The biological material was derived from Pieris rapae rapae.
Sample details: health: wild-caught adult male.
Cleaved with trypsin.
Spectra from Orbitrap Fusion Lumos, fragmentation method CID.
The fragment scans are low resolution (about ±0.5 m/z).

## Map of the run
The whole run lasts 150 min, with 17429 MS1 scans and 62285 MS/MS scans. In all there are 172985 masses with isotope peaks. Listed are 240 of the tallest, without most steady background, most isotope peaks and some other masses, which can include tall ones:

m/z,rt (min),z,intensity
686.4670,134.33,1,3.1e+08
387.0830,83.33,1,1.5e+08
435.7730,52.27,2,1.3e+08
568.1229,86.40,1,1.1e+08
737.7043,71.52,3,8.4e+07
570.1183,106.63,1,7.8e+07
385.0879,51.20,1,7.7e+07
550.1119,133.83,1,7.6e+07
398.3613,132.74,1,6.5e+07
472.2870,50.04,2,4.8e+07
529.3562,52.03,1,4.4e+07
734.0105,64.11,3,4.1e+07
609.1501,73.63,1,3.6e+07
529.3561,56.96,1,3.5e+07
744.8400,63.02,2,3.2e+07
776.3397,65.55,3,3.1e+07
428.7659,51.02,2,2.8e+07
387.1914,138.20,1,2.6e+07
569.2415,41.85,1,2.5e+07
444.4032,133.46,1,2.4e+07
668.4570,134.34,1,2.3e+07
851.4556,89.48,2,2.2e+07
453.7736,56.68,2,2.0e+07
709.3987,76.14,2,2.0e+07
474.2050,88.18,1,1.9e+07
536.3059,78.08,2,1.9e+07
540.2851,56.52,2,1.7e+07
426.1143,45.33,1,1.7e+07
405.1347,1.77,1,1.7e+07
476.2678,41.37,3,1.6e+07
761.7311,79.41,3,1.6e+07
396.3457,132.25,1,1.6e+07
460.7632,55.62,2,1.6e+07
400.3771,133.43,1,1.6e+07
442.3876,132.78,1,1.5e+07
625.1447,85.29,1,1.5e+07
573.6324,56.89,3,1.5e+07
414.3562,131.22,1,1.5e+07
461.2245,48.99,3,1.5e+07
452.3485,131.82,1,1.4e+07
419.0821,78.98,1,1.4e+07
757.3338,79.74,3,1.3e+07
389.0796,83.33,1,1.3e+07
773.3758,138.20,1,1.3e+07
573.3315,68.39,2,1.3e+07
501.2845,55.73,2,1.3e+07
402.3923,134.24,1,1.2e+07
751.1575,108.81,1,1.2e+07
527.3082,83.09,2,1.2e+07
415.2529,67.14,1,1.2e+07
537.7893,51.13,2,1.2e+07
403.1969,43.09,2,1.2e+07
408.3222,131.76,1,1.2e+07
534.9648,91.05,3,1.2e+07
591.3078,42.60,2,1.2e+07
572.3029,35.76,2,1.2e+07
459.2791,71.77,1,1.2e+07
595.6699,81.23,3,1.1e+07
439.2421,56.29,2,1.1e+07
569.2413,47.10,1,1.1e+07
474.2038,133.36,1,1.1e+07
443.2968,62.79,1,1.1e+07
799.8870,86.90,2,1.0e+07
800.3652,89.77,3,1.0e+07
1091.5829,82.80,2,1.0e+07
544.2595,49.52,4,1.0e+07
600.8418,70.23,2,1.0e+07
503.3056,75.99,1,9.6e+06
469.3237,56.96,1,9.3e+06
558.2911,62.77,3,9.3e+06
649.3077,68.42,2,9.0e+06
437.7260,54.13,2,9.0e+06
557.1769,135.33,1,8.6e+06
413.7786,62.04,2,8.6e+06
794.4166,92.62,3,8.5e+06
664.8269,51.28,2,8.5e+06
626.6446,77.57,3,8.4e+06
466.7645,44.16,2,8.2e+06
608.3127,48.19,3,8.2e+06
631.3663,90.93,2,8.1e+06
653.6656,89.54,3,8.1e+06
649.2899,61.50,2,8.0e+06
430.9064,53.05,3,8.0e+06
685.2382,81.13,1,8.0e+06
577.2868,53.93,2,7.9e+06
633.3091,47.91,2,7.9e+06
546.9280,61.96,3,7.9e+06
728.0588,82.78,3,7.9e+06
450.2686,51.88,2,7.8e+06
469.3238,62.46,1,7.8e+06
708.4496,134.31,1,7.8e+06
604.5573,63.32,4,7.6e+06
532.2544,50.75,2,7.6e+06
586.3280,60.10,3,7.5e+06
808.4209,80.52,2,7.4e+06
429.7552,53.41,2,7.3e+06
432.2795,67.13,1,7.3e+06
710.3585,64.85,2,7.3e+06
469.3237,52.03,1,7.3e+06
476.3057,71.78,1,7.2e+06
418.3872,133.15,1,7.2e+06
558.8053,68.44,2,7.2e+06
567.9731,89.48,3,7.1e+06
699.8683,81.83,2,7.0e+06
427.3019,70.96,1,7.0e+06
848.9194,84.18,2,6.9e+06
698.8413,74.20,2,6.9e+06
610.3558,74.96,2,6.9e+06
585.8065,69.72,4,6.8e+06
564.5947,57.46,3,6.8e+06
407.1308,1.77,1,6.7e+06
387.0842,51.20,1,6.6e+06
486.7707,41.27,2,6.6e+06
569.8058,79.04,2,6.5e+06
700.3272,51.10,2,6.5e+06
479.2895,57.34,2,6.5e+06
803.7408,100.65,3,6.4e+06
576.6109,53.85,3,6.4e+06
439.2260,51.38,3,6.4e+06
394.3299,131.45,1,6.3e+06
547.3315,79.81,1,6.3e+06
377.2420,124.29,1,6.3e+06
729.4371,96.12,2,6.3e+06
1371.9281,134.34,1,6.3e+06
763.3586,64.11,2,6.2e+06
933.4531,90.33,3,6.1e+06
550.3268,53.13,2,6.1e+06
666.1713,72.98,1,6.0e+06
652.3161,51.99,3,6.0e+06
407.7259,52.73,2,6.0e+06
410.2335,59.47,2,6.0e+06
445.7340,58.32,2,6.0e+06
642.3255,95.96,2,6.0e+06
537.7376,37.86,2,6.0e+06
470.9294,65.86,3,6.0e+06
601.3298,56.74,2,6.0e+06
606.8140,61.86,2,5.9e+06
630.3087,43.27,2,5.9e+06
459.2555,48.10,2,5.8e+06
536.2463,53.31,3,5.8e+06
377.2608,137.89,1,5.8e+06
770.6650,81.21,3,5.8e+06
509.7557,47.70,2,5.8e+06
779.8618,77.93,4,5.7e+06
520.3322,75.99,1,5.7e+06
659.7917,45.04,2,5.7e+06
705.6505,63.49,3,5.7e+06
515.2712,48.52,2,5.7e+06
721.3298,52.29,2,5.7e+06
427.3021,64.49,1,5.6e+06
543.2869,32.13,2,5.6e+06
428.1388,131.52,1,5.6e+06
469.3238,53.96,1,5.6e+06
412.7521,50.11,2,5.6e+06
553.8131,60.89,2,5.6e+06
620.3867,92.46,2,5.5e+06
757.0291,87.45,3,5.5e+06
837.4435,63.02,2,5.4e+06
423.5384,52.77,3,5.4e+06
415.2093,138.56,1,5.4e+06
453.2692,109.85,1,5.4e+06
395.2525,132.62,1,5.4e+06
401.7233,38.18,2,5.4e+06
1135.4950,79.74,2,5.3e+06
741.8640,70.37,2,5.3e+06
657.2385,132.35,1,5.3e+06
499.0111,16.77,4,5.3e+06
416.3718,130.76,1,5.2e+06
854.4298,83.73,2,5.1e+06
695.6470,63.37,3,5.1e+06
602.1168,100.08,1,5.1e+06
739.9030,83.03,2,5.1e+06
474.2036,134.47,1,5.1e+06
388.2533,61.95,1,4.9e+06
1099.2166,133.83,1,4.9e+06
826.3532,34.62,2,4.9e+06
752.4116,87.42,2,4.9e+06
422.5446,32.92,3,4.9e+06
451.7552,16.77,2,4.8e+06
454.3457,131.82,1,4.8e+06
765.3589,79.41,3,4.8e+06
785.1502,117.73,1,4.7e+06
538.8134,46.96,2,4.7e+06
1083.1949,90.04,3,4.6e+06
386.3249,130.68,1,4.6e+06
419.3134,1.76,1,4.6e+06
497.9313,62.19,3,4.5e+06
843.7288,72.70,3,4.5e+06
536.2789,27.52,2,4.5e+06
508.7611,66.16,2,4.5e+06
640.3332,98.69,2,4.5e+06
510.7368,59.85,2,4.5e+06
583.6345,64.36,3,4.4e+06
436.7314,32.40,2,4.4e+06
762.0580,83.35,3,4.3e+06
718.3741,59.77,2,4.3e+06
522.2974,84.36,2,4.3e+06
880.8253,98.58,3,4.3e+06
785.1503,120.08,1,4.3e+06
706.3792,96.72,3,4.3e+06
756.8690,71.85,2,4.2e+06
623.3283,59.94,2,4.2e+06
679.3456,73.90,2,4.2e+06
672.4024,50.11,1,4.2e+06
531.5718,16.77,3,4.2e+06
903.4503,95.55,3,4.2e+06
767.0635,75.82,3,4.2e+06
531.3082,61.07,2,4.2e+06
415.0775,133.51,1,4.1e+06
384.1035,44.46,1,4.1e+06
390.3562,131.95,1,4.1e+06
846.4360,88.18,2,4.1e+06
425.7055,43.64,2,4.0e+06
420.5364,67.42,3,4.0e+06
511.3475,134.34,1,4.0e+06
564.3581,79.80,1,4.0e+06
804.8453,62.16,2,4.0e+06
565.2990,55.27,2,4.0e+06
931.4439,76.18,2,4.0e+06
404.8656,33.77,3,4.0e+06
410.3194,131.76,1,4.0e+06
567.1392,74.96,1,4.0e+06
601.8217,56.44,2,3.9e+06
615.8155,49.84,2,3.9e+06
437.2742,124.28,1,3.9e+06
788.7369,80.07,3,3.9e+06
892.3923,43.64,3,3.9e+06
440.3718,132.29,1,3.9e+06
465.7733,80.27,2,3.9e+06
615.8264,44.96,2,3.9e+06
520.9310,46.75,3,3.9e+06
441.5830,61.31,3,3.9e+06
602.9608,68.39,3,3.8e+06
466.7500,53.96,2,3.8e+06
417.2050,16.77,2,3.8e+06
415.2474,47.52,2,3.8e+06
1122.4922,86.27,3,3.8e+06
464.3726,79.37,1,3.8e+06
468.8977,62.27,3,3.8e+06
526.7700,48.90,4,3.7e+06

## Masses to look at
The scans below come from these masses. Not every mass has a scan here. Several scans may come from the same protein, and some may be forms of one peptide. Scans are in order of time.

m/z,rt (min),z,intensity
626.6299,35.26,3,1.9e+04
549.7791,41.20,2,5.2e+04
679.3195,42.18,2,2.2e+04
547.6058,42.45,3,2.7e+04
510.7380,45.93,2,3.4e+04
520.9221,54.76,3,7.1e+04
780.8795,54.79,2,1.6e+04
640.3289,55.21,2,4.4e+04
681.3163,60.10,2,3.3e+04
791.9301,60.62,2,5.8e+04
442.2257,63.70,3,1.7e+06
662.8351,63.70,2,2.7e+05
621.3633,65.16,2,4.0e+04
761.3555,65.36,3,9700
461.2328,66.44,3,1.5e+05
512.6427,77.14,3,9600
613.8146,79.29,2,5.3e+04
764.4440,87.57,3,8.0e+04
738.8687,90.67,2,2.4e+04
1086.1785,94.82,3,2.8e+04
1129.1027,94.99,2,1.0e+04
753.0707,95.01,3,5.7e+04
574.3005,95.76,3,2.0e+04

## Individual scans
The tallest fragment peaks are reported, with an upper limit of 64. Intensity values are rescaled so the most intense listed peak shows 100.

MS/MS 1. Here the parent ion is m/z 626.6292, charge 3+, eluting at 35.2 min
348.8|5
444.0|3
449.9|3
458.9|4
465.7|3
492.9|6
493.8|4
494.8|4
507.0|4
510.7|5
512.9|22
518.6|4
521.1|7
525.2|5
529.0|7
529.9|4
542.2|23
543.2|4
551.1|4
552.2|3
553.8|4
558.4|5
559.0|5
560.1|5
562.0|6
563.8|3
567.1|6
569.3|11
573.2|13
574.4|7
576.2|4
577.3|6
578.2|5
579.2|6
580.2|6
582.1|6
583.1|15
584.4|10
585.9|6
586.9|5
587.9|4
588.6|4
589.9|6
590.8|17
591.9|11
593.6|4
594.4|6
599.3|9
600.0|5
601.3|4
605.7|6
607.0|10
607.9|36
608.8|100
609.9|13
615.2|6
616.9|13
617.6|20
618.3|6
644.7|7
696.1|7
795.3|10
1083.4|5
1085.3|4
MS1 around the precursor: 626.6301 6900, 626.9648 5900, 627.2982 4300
Assignment: unassigned

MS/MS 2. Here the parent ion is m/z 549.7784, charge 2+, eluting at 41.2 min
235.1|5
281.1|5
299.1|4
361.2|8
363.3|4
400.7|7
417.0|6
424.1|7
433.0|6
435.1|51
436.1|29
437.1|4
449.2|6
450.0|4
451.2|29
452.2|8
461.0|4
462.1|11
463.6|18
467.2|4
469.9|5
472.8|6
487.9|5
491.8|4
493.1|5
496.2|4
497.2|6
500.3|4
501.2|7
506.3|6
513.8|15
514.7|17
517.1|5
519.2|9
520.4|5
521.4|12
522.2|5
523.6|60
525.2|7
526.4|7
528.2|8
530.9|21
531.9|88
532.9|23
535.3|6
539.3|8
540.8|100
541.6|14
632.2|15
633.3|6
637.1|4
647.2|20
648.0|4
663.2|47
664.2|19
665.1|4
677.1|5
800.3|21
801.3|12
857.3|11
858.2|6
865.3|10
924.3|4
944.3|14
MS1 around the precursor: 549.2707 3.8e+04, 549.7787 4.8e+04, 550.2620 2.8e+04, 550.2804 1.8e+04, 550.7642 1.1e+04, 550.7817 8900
Assignment: GPSGPAGLTGER
Confidence: 0.99
Marked peaks:
  281.1 b4-H2O
  299.1 b4
  361.2 y3
  462.1 y4
  463.6 y10-H2O²⁺
  467.2 b6
  521.4 y11²⁺
  540.8 parent-H2O²⁺
  632.2 y6
  633.3 y6 M+1
  637.1 b8
  800.3 y8
  801.3 y8 M+1
  857.3 y9
  858.2 y9 M+1
  924.3 b11
  944.3 y10

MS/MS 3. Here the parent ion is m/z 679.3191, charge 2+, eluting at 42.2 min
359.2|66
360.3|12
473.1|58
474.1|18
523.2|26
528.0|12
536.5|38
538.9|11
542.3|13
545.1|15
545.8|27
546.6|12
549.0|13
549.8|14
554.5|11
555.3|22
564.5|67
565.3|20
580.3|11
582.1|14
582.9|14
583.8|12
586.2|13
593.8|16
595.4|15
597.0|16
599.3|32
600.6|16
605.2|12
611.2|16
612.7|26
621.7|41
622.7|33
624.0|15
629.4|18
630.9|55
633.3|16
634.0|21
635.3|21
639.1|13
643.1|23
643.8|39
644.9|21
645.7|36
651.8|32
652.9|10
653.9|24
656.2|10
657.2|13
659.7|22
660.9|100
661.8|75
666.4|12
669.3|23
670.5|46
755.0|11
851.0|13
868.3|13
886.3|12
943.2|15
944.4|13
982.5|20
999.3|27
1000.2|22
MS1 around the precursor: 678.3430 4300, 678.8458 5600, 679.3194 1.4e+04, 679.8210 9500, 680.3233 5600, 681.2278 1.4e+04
Assignment: GDIEENNINPSR
Confidence: 0.90
Marked peaks:
  359.2 y3
  360.3 y3 M+1
  473.1 y4
  474.1 y4 M+1
  536.5 y9²⁺
  586.2 y5
  670.5 parent-H2O²⁺
  868.3 b8-NH3
  943.2 y8
  999.3 b9

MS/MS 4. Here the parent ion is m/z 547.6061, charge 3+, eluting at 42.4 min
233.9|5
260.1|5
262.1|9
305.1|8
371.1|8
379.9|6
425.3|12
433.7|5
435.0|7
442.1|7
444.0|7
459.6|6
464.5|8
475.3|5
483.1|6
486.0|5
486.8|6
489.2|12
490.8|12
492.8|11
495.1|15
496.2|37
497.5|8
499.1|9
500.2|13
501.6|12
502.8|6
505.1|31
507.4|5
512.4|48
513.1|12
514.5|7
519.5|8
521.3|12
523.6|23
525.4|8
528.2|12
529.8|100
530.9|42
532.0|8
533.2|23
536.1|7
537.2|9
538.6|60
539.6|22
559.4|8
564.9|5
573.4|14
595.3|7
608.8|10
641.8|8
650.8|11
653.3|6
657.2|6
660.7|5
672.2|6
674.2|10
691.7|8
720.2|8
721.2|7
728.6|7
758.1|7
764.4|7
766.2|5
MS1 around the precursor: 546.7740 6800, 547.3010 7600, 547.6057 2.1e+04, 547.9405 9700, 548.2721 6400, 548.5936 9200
Assignment: LSNKDVTC(+57.02)QVAYSR
Confidence: 0.99
Marked peaks:
  262.1 y2
  379.9 b7²⁺
  425.3 y3
  492.8 y8²⁺
  496.2 y4
  523.6 b9²⁺
  573.4 b10²⁺
  595.3 y5
  608.8 b11²⁺
  657.2 b6
  764.4 y13²⁺

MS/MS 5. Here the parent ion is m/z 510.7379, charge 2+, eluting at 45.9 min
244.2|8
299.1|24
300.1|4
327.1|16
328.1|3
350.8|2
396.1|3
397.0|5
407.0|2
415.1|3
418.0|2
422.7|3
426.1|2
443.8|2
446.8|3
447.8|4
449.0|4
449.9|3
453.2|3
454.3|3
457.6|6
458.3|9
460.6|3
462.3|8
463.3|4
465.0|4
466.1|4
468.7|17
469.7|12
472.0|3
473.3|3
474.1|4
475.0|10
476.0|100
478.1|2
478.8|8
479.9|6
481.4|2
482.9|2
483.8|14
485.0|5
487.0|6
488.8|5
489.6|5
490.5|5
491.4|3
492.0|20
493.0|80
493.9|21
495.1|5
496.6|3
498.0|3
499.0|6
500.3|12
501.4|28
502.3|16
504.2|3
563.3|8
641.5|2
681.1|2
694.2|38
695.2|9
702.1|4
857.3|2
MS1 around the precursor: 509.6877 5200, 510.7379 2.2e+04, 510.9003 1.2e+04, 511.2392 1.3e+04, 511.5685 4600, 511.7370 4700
Assignment: YYMTVESK
Confidence: 0.95
Marked peaks:
  299.1 a2
  327.1 b2
  458.3 b3
  462.3 y4
  563.3 y5
  694.2 y6
  695.2 y6 M+1

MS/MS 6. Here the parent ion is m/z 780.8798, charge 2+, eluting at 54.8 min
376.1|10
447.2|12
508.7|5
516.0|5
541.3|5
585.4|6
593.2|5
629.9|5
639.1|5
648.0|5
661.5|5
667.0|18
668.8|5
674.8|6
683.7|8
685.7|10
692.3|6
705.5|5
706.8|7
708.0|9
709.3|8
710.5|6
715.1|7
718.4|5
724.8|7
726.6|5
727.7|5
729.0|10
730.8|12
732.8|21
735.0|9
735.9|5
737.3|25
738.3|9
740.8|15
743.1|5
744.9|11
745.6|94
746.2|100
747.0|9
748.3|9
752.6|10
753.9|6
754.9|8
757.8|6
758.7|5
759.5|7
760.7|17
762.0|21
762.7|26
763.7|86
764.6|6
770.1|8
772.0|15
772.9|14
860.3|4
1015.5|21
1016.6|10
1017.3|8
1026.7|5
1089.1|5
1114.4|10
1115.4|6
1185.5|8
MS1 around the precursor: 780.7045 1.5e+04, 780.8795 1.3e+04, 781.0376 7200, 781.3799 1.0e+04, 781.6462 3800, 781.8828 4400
Assignment: NNFAVYDPVTHQR
Confidence: 0.99
Marked peaks:
  376.1 b3
  447.2 b4
  541.3 y4
  593.2 y10²⁺
  667.0 y11²⁺
  692.3 b6-NH3
  709.3 b6
  737.3 y6
  738.3 y6 M+1
  772.0 parent-H2O²⁺
  1015.5 y8
  1016.6 y8 M+1
  1114.4 y9
  1115.4 y9 M+1
  1185.5 y10

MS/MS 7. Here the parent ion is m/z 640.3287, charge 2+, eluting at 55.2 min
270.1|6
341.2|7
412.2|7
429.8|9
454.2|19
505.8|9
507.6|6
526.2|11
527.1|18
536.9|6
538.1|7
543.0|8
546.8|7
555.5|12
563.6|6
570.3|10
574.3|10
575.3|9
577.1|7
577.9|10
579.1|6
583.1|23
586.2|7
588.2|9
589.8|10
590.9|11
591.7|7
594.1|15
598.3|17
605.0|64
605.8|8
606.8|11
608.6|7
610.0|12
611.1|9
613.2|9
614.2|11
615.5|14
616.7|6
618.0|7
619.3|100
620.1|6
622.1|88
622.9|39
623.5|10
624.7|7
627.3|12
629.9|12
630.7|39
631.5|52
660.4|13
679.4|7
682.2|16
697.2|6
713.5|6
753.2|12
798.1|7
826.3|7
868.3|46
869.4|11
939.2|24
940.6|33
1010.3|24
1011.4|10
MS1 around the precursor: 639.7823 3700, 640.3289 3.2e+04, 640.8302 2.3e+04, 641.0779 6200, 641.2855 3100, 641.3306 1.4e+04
Assignment: LGVAADAVEGSYK
Confidence: 0.99
Marked peaks:
  270.1 b3
  341.2 b4
  412.2 b5
  454.2 y4
  505.8 y10²⁺
  527.1 b6
  555.5 y11²⁺
  583.1 y5
  598.3 b7
  631.5 parent-H2O²⁺
  679.4 b8-H2O
  682.2 y6
  697.2 b8
  753.2 y7
  826.3 b9
  868.3 y8
  869.4 y8 M+1
  939.2 y9
  1010.3 y10
  1011.4 y10 M+1

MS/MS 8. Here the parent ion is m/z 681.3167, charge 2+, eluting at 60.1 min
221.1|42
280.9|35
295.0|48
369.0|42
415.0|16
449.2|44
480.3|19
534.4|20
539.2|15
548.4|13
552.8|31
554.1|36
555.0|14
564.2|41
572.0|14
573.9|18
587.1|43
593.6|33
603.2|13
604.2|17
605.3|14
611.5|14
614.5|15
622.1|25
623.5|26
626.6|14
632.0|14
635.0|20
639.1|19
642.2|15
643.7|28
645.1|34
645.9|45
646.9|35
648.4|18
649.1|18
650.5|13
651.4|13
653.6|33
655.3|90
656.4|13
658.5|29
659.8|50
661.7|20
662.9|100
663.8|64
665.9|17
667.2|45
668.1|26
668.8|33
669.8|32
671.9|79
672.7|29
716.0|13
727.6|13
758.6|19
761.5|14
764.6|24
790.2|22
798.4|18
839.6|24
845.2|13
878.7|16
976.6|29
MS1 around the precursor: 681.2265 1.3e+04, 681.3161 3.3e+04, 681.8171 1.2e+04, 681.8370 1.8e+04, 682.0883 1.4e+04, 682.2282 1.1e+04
Assignment: EQQWIIDNC(+57.02)R
Confidence: 0.70
Marked peaks:
  449.2 y3
  552.8 y8²⁺
  564.2 y4
  798.4 b6
  976.6 y7

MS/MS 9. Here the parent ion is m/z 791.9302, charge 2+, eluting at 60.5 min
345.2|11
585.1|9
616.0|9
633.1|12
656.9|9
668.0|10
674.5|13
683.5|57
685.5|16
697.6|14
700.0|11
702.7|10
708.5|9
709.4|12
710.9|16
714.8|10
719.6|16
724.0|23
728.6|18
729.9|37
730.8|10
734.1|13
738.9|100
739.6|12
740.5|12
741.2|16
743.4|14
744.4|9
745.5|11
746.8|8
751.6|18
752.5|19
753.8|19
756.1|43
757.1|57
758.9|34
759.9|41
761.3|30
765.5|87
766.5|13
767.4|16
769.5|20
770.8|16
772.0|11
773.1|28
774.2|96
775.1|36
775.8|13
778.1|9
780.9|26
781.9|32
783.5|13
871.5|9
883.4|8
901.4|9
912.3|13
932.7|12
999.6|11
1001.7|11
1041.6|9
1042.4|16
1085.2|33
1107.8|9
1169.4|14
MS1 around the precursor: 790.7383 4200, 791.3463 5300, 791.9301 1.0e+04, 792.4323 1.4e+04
Assignment: VNLSQEQTPAGLVAR
Confidence: 0.90
Marked peaks:
  345.2 y3
  683.5 y7
  685.5 y13²⁺
  767.4 y8-NH3
  883.4 b8-NH3
  1041.6 y10

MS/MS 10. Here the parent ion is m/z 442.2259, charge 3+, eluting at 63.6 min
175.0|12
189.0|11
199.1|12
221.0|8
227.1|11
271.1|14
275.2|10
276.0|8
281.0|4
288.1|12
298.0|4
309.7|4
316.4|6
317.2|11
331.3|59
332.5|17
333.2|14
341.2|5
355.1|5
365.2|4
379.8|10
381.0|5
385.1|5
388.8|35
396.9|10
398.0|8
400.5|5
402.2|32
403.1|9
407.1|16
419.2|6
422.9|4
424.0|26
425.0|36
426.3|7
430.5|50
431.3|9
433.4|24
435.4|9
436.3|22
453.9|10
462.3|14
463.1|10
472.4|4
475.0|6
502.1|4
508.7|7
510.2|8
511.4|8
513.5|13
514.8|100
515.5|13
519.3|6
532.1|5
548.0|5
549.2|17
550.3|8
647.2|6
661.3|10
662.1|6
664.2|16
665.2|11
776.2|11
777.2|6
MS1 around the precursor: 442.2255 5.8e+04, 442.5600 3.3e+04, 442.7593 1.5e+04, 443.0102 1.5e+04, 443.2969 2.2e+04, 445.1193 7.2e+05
Assignment: IRDFEDFNLR
Confidence: 0.99
Marked peaks:
  175.0 y1
  275.2 y4²⁺
  288.1 y2
  331.3 b5²⁺
  332.5 y5²⁺
  379.8 b6-H2O²⁺
  388.8 b6²⁺
  402.2 y3
  403.1 y3 M+1
  436.3 parent-H2O³⁺
  462.3 b7²⁺
  510.2 b8-H2O²⁺
  549.2 y4
  550.3 y4 M+1
  647.2 y5-NH3
  661.3 b5
  662.1 b5 M+1
  664.2 y5
  776.2 b6
  777.2 b6 M+1

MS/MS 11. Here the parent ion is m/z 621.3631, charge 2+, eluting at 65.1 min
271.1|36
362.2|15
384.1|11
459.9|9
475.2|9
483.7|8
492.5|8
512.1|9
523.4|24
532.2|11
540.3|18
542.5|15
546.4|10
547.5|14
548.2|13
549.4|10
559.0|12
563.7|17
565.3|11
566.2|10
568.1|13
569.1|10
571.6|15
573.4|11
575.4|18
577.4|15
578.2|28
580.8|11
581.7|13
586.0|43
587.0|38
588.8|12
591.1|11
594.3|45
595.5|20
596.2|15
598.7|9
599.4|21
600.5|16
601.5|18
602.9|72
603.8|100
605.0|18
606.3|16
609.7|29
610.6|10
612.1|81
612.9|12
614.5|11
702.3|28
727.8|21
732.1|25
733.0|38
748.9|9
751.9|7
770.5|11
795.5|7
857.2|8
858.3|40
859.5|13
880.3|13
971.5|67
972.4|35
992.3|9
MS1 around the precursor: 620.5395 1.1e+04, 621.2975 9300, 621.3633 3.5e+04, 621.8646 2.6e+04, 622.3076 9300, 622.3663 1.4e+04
Assignment: NGVIGVVQLTNK
Confidence: 0.99
Marked peaks:
  271.1 b3
  362.2 y3
  384.1 b4
  475.2 y4
  540.3 b6
  612.1 parent-H2O²⁺
  702.3 y6
  858.3 y8
  859.5 y8 M+1
  880.3 b9
  971.5 y9
  972.4 y9 M+1

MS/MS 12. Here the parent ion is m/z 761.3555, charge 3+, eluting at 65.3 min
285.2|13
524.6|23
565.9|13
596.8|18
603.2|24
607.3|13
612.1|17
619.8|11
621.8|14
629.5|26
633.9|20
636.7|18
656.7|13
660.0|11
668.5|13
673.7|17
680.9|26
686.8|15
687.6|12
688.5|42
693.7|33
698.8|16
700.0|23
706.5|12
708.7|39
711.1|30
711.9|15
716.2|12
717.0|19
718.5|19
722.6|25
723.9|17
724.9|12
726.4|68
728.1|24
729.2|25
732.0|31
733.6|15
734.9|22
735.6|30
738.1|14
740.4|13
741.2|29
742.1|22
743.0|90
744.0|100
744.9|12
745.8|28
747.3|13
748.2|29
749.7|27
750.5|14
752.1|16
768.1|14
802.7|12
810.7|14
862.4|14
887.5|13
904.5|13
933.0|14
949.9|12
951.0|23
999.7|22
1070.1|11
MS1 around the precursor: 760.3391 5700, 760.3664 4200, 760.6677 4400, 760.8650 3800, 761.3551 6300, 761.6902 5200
Assignment: unidentified

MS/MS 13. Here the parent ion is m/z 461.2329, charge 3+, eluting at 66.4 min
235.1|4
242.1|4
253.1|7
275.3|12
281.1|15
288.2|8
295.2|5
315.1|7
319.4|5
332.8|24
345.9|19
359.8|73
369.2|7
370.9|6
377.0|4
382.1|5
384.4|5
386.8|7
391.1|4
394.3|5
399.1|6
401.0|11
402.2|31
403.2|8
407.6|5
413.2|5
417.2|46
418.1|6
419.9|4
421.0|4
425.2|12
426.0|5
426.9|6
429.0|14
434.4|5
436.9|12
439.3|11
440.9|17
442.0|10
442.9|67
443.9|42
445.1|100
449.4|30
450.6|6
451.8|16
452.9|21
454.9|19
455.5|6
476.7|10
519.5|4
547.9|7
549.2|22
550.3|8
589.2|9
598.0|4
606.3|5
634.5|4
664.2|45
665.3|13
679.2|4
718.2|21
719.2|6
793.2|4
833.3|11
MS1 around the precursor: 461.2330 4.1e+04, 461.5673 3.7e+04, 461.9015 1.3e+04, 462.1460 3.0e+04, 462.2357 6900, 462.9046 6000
Against scan 10, this peptide measures about 57.02 Da heavier. The peaks in common include scan 10's y2, y3, y4, y4²⁺, y5 and y5²⁺. Moved by the same mass, divided by the ion's charge: that scan's b5 to 718.2, b5²⁺ to 359.8, b6 to 833.3, b6²⁺ to 417.2.
Assignment: (+57.02)-IRDFEDFNLR
Confidence: 0.70
Marked peaks:
  275.3 y4²⁺
  288.2 y2
  332.8 y5²⁺
  359.8 b5²⁺
  402.2 y3
  403.2 y3 M+1
  417.2 b6²⁺
  425.2 b3-NH3
  549.2 y4
  550.3 y4 M+1
  589.2 b4
  606.3 y9²⁺
  664.2 y5
  665.3 y5 M+1
  718.2 b5
  719.2 b5 M+1
  833.3 b6

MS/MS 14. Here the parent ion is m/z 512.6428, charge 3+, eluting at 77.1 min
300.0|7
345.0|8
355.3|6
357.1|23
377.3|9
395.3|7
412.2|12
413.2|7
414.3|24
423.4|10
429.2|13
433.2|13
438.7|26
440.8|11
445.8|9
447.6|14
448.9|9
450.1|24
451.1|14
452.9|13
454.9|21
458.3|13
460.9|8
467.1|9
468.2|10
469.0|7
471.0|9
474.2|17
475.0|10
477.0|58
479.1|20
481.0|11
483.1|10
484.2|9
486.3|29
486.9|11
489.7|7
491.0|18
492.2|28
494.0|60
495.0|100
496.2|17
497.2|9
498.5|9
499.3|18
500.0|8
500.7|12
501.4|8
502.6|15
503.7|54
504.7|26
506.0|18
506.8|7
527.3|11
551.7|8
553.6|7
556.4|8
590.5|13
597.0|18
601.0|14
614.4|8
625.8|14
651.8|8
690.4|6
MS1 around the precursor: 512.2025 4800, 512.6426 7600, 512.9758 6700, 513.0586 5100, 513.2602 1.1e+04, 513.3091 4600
Assignment: unknown

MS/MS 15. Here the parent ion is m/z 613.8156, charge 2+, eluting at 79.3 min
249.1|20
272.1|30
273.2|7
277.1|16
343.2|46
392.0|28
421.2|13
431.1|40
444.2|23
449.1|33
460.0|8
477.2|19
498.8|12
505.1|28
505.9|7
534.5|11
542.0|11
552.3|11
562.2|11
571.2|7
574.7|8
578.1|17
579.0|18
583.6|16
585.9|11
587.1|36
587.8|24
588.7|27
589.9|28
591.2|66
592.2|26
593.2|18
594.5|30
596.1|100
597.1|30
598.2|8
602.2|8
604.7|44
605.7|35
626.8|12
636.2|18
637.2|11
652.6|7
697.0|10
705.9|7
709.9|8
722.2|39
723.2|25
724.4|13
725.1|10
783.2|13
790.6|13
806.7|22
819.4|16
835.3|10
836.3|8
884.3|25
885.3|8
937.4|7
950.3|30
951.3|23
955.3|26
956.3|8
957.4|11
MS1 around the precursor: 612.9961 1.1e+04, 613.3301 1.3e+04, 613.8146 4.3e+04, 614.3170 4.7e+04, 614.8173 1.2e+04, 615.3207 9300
Assignment: LYDIMFTAPR
Confidence: 0.99
Marked peaks:
  249.1 a2
  272.1 y2
  277.1 b2
  343.2 y3
  392.0 b3
  444.2 y4
  477.2 a4
  505.1 b4
  591.2 y5
  592.2 y5 M+1
  604.7 parent-H2O²⁺
  636.2 b5
  722.2 y6
  783.2 b6
  835.3 y7
  884.3 b7
  885.3 b7 M+1
  937.4 b8-H2O
  950.3 y8
  951.3 y8 M+1
  955.3 b8
  956.3 b8 M+1

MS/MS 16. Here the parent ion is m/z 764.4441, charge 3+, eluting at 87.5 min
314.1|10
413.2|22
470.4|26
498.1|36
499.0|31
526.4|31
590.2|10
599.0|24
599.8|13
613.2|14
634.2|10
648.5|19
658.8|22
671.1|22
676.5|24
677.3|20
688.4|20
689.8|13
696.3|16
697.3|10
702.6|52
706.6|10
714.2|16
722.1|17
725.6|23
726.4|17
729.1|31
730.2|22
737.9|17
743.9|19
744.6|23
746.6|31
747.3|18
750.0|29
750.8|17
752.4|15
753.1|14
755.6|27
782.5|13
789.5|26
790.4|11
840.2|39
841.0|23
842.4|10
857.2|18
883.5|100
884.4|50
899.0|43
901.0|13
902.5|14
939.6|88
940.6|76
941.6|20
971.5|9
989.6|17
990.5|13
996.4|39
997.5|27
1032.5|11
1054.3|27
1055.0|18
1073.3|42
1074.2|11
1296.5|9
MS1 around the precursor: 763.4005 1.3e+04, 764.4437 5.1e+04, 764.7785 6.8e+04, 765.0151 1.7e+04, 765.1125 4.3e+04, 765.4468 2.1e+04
Assignment: ALEVLSTKPQEVGPQVIELLK
Confidence: 0.99
Marked peaks:
  314.1 b3
  413.2 b4
  470.4 b9²⁺ or y8²⁺
  526.4 b5
  599.0 b11²⁺
  613.2 y11²⁺ or b6
  648.5 b12²⁺
  725.6 y13²⁺ or b14²⁺
  789.5 y14²⁺ or b15²⁺
  840.2 y15²⁺
  842.4 b8 or y7
  883.5 y16²⁺
  939.6 y8 or b9
  989.6 y18²⁺
  996.4 y9
  997.5 y9 M+1
  1054.3 y19²⁺
  1073.3 b20²⁺

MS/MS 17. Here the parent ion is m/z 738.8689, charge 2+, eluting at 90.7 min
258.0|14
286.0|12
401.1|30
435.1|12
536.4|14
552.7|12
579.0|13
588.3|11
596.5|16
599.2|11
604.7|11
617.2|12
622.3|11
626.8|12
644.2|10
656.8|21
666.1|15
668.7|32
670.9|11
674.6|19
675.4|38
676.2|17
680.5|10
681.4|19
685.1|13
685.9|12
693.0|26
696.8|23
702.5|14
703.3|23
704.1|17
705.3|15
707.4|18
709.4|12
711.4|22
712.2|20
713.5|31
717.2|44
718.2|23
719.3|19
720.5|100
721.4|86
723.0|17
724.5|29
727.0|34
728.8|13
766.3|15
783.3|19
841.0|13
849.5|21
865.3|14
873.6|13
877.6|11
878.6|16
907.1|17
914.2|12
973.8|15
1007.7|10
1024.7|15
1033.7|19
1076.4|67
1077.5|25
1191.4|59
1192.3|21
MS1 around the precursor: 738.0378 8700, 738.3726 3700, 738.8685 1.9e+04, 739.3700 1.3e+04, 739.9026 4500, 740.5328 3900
Assignment: (+57.02)-DLDPTNDLTFLR
Confidence: 0.30
Marked peaks:
  258.0 a2
  286.0 b2
  401.1 b3
  435.1 y3
  536.4 y4
  596.5 y10²⁺
  599.2 b5
  1076.4 y9
  1077.5 y9 M+1
  1191.4 y10
  1192.3 y10 M+1

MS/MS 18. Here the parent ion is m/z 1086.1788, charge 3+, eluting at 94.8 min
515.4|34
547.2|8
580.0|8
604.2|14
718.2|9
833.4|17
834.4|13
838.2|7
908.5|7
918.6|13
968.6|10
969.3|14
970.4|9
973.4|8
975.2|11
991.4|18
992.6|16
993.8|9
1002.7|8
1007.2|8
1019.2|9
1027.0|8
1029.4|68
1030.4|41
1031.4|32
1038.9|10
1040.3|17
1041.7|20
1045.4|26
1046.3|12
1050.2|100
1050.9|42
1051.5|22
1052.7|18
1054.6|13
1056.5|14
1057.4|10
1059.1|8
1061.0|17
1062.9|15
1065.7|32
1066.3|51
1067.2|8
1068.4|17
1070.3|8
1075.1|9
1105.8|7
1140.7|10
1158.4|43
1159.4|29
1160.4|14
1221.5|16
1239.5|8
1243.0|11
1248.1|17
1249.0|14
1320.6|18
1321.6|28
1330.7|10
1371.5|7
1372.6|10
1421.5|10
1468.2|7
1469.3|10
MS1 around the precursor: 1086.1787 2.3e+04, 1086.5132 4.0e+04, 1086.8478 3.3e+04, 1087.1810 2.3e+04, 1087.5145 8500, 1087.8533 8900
Assignment: LGLDSLYTGATEVTGDEYNVEPVDNGPGAFR
Confidence: 0.90
Marked peaks:
  515.4 y10²⁺
  547.2 y5
  580.0 y11²⁺
  604.2 y6
  718.2 y7
  833.4 y8
  918.6 y17²⁺
  969.3 y18²⁺
  973.4 b10-H2O
  991.4 b10
  1029.4 y10
  1030.4 y10 M+1
  1050.2 b20²⁺
  1158.4 y11
  1159.4 y11 M+1
  1221.5 b12
  1248.1 y24²⁺
  1320.6 b13 or y25-H2O²⁺
  1371.5 y13
  1468.2 b29²⁺

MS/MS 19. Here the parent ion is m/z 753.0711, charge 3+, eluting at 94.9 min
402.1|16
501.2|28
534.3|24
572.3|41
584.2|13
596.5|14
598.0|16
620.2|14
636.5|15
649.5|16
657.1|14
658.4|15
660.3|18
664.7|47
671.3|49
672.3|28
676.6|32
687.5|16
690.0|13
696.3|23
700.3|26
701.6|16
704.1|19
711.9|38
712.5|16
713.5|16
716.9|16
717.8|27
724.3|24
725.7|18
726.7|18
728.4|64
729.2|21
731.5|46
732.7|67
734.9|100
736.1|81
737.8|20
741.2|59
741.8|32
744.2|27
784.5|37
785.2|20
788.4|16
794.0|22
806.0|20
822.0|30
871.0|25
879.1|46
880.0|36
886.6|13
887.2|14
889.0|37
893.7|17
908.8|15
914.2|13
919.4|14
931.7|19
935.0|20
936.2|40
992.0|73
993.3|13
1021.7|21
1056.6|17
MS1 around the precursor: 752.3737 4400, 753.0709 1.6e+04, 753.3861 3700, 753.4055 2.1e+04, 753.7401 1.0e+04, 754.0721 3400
Assignment: SGGEAGGVIQGTASEATLVALLGAK
Confidence: 0.90
Marked peaks:
  402.1 b5
  501.2 y5
  572.3 y6
  671.3 y7
  672.3 y7 M+1
  700.3 a9
  701.6 y15²⁺
  728.4 b17-H2O²⁺ or b9
  784.5 y8
  794.0 b18²⁺
  822.0 y17²⁺
  879.1 b20²⁺
  992.0 b22²⁺

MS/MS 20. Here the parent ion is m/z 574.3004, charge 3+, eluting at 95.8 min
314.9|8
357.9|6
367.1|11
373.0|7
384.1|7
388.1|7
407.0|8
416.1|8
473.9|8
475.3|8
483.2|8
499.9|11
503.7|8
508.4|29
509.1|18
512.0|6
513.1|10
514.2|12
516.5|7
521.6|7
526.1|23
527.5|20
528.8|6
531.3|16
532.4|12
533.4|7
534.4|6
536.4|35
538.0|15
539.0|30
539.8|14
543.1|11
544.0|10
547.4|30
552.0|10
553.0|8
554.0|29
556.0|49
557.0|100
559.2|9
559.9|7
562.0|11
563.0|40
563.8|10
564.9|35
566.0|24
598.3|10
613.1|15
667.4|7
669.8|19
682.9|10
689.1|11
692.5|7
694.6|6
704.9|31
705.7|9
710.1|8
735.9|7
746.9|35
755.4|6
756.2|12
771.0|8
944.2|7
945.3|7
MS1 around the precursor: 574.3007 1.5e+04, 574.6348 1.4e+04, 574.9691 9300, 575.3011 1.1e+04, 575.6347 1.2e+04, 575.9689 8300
Assignment: NPTALMFMFHIASLK
Confidence: 0.80
Marked peaks:
  367.1 b4-NH3
  384.1 b4
  473.9 y8²⁺
  514.2 y5-NH3
  527.5 b9²⁺
  531.3 y5
  536.4 y14³⁺
  547.4 y9²⁺
  613.1 y10²⁺
  669.8 y11²⁺
  704.9 y12²⁺
  755.4 y13²⁺

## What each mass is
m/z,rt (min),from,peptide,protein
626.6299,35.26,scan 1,unknown,-
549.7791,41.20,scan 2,GPSGPAGLTGER,Collagen IV NC1 domain-containing protein (A0A821M561)
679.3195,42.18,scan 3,GDIEENNINPSR,Collagen IV NC1 domain-containing protein (A0A821M561)
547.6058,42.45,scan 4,LSNKDVTC(+57.02)QVAYSR,Large ribosomal subunit protein uL18 (A0A9P0TCP0)
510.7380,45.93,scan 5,YYMTVESK,a variant or close relative of Uncharacterized protein (A0A9P0TPC9)
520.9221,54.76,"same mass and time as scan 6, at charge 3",NNFAVYDPVTHQR,Collagen IV NC1 domain-containing protein (A0A821M561)
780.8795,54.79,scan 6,NNFAVYDPVTHQR,Collagen IV NC1 domain-containing protein (A0A821M561)
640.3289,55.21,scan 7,LGVAADAVEGSYK,Large ribosomal subunit protein uL18 (A0A9P0TCP0)
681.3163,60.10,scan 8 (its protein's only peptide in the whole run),EQQWIIDNC(+57.02)R (uncertain),"MORN repeat-containing protein 5 (A0A9P0TYN3), if the peptide is right (rests on one peptide)"
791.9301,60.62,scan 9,VNLSQEQTPAGLVAR,Phosphodiesterase (A0A9P0TXF5)
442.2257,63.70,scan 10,IRDFEDFNLR,Uncharacterized protein (A0A9P0SZU2)
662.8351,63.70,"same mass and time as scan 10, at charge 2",IRDFEDFNLR,Uncharacterized protein (A0A9P0SZU2)
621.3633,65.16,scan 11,NGVIGVVQLTNK,Phosphodiesterase (A0A9P0TXF5)
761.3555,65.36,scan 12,unknown,-
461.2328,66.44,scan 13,(+57.02)-IRDFEDFNLR (uncertain),"Uncharacterized protein (A0A9P0SZU2), if the peptide is right"
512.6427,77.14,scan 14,unknown,-
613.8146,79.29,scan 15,LYDIMFTAPR,Uncharacterized protein (A0A9P0TPC9)
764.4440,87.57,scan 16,ALEVLSTKPQEVGPQVIELLK,Uncharacterized protein (A0A9P0TPC9)
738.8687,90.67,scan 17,(+57.02)-DLDPTNDLTFLR (only a guess),"Dynein light chain roadblock (A0A9P0XEG5), if the peptide is right"
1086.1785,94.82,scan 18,LGLDSLYTGATEVTGDEYNVEPVDNGPGAFR,Large ribosomal subunit protein uL18 (A0A9P0TCP0)
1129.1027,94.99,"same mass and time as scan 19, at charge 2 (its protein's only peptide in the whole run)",SGGEAGGVIQGTASEATLVALLGAK,Aromatic-L-amino-acid decarboxylase (A0A220K8N1) (rests on one peptide)
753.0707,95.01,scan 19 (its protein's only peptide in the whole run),SGGEAGGVIQGTASEATLVALLGAK,Aromatic-L-amino-acid decarboxylase (A0A220K8N1) (rests on one peptide)
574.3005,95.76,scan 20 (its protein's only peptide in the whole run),NPTALMFMFHIASLK (uncertain),"Kazal-like domain-containing protein (A0A9P0T3G9), if the peptide is right (rests on one peptide)"

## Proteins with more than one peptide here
- Scans 2, 3 and 6: 3 peptides of Collagen IV NC1 domain-containing protein (PMACD_LOCUS1311, A0A821M561, Pieris macdunnoughi). These scans cover residues 30-41, 114-126 and 668-679 of its 1848 residues.
- Scans 4, 7 and 18: 3 peptides of Large ribosomal subunit protein uL18 (PIBRA_LOCUS3431, A0A9P0TCP0, Pieris brassicae). These scans cover residues 55-68, 113-143 and 229-241 of its 300 residues.
- Scans 5, 15 and 16: 3 peptides of Uncharacterized protein (PIBRA_LOCUS11282, A0A9P0TPC9, Pieris brassicae) or of its close relatives.
- Scans 9 and 11: 2 peptides of Phosphodiesterase (PIBRA_LOCUS13541, A0A9P0TXF5, Pieris brassicae). These scans cover residues 313-327 and 367-378 of its 777 residues.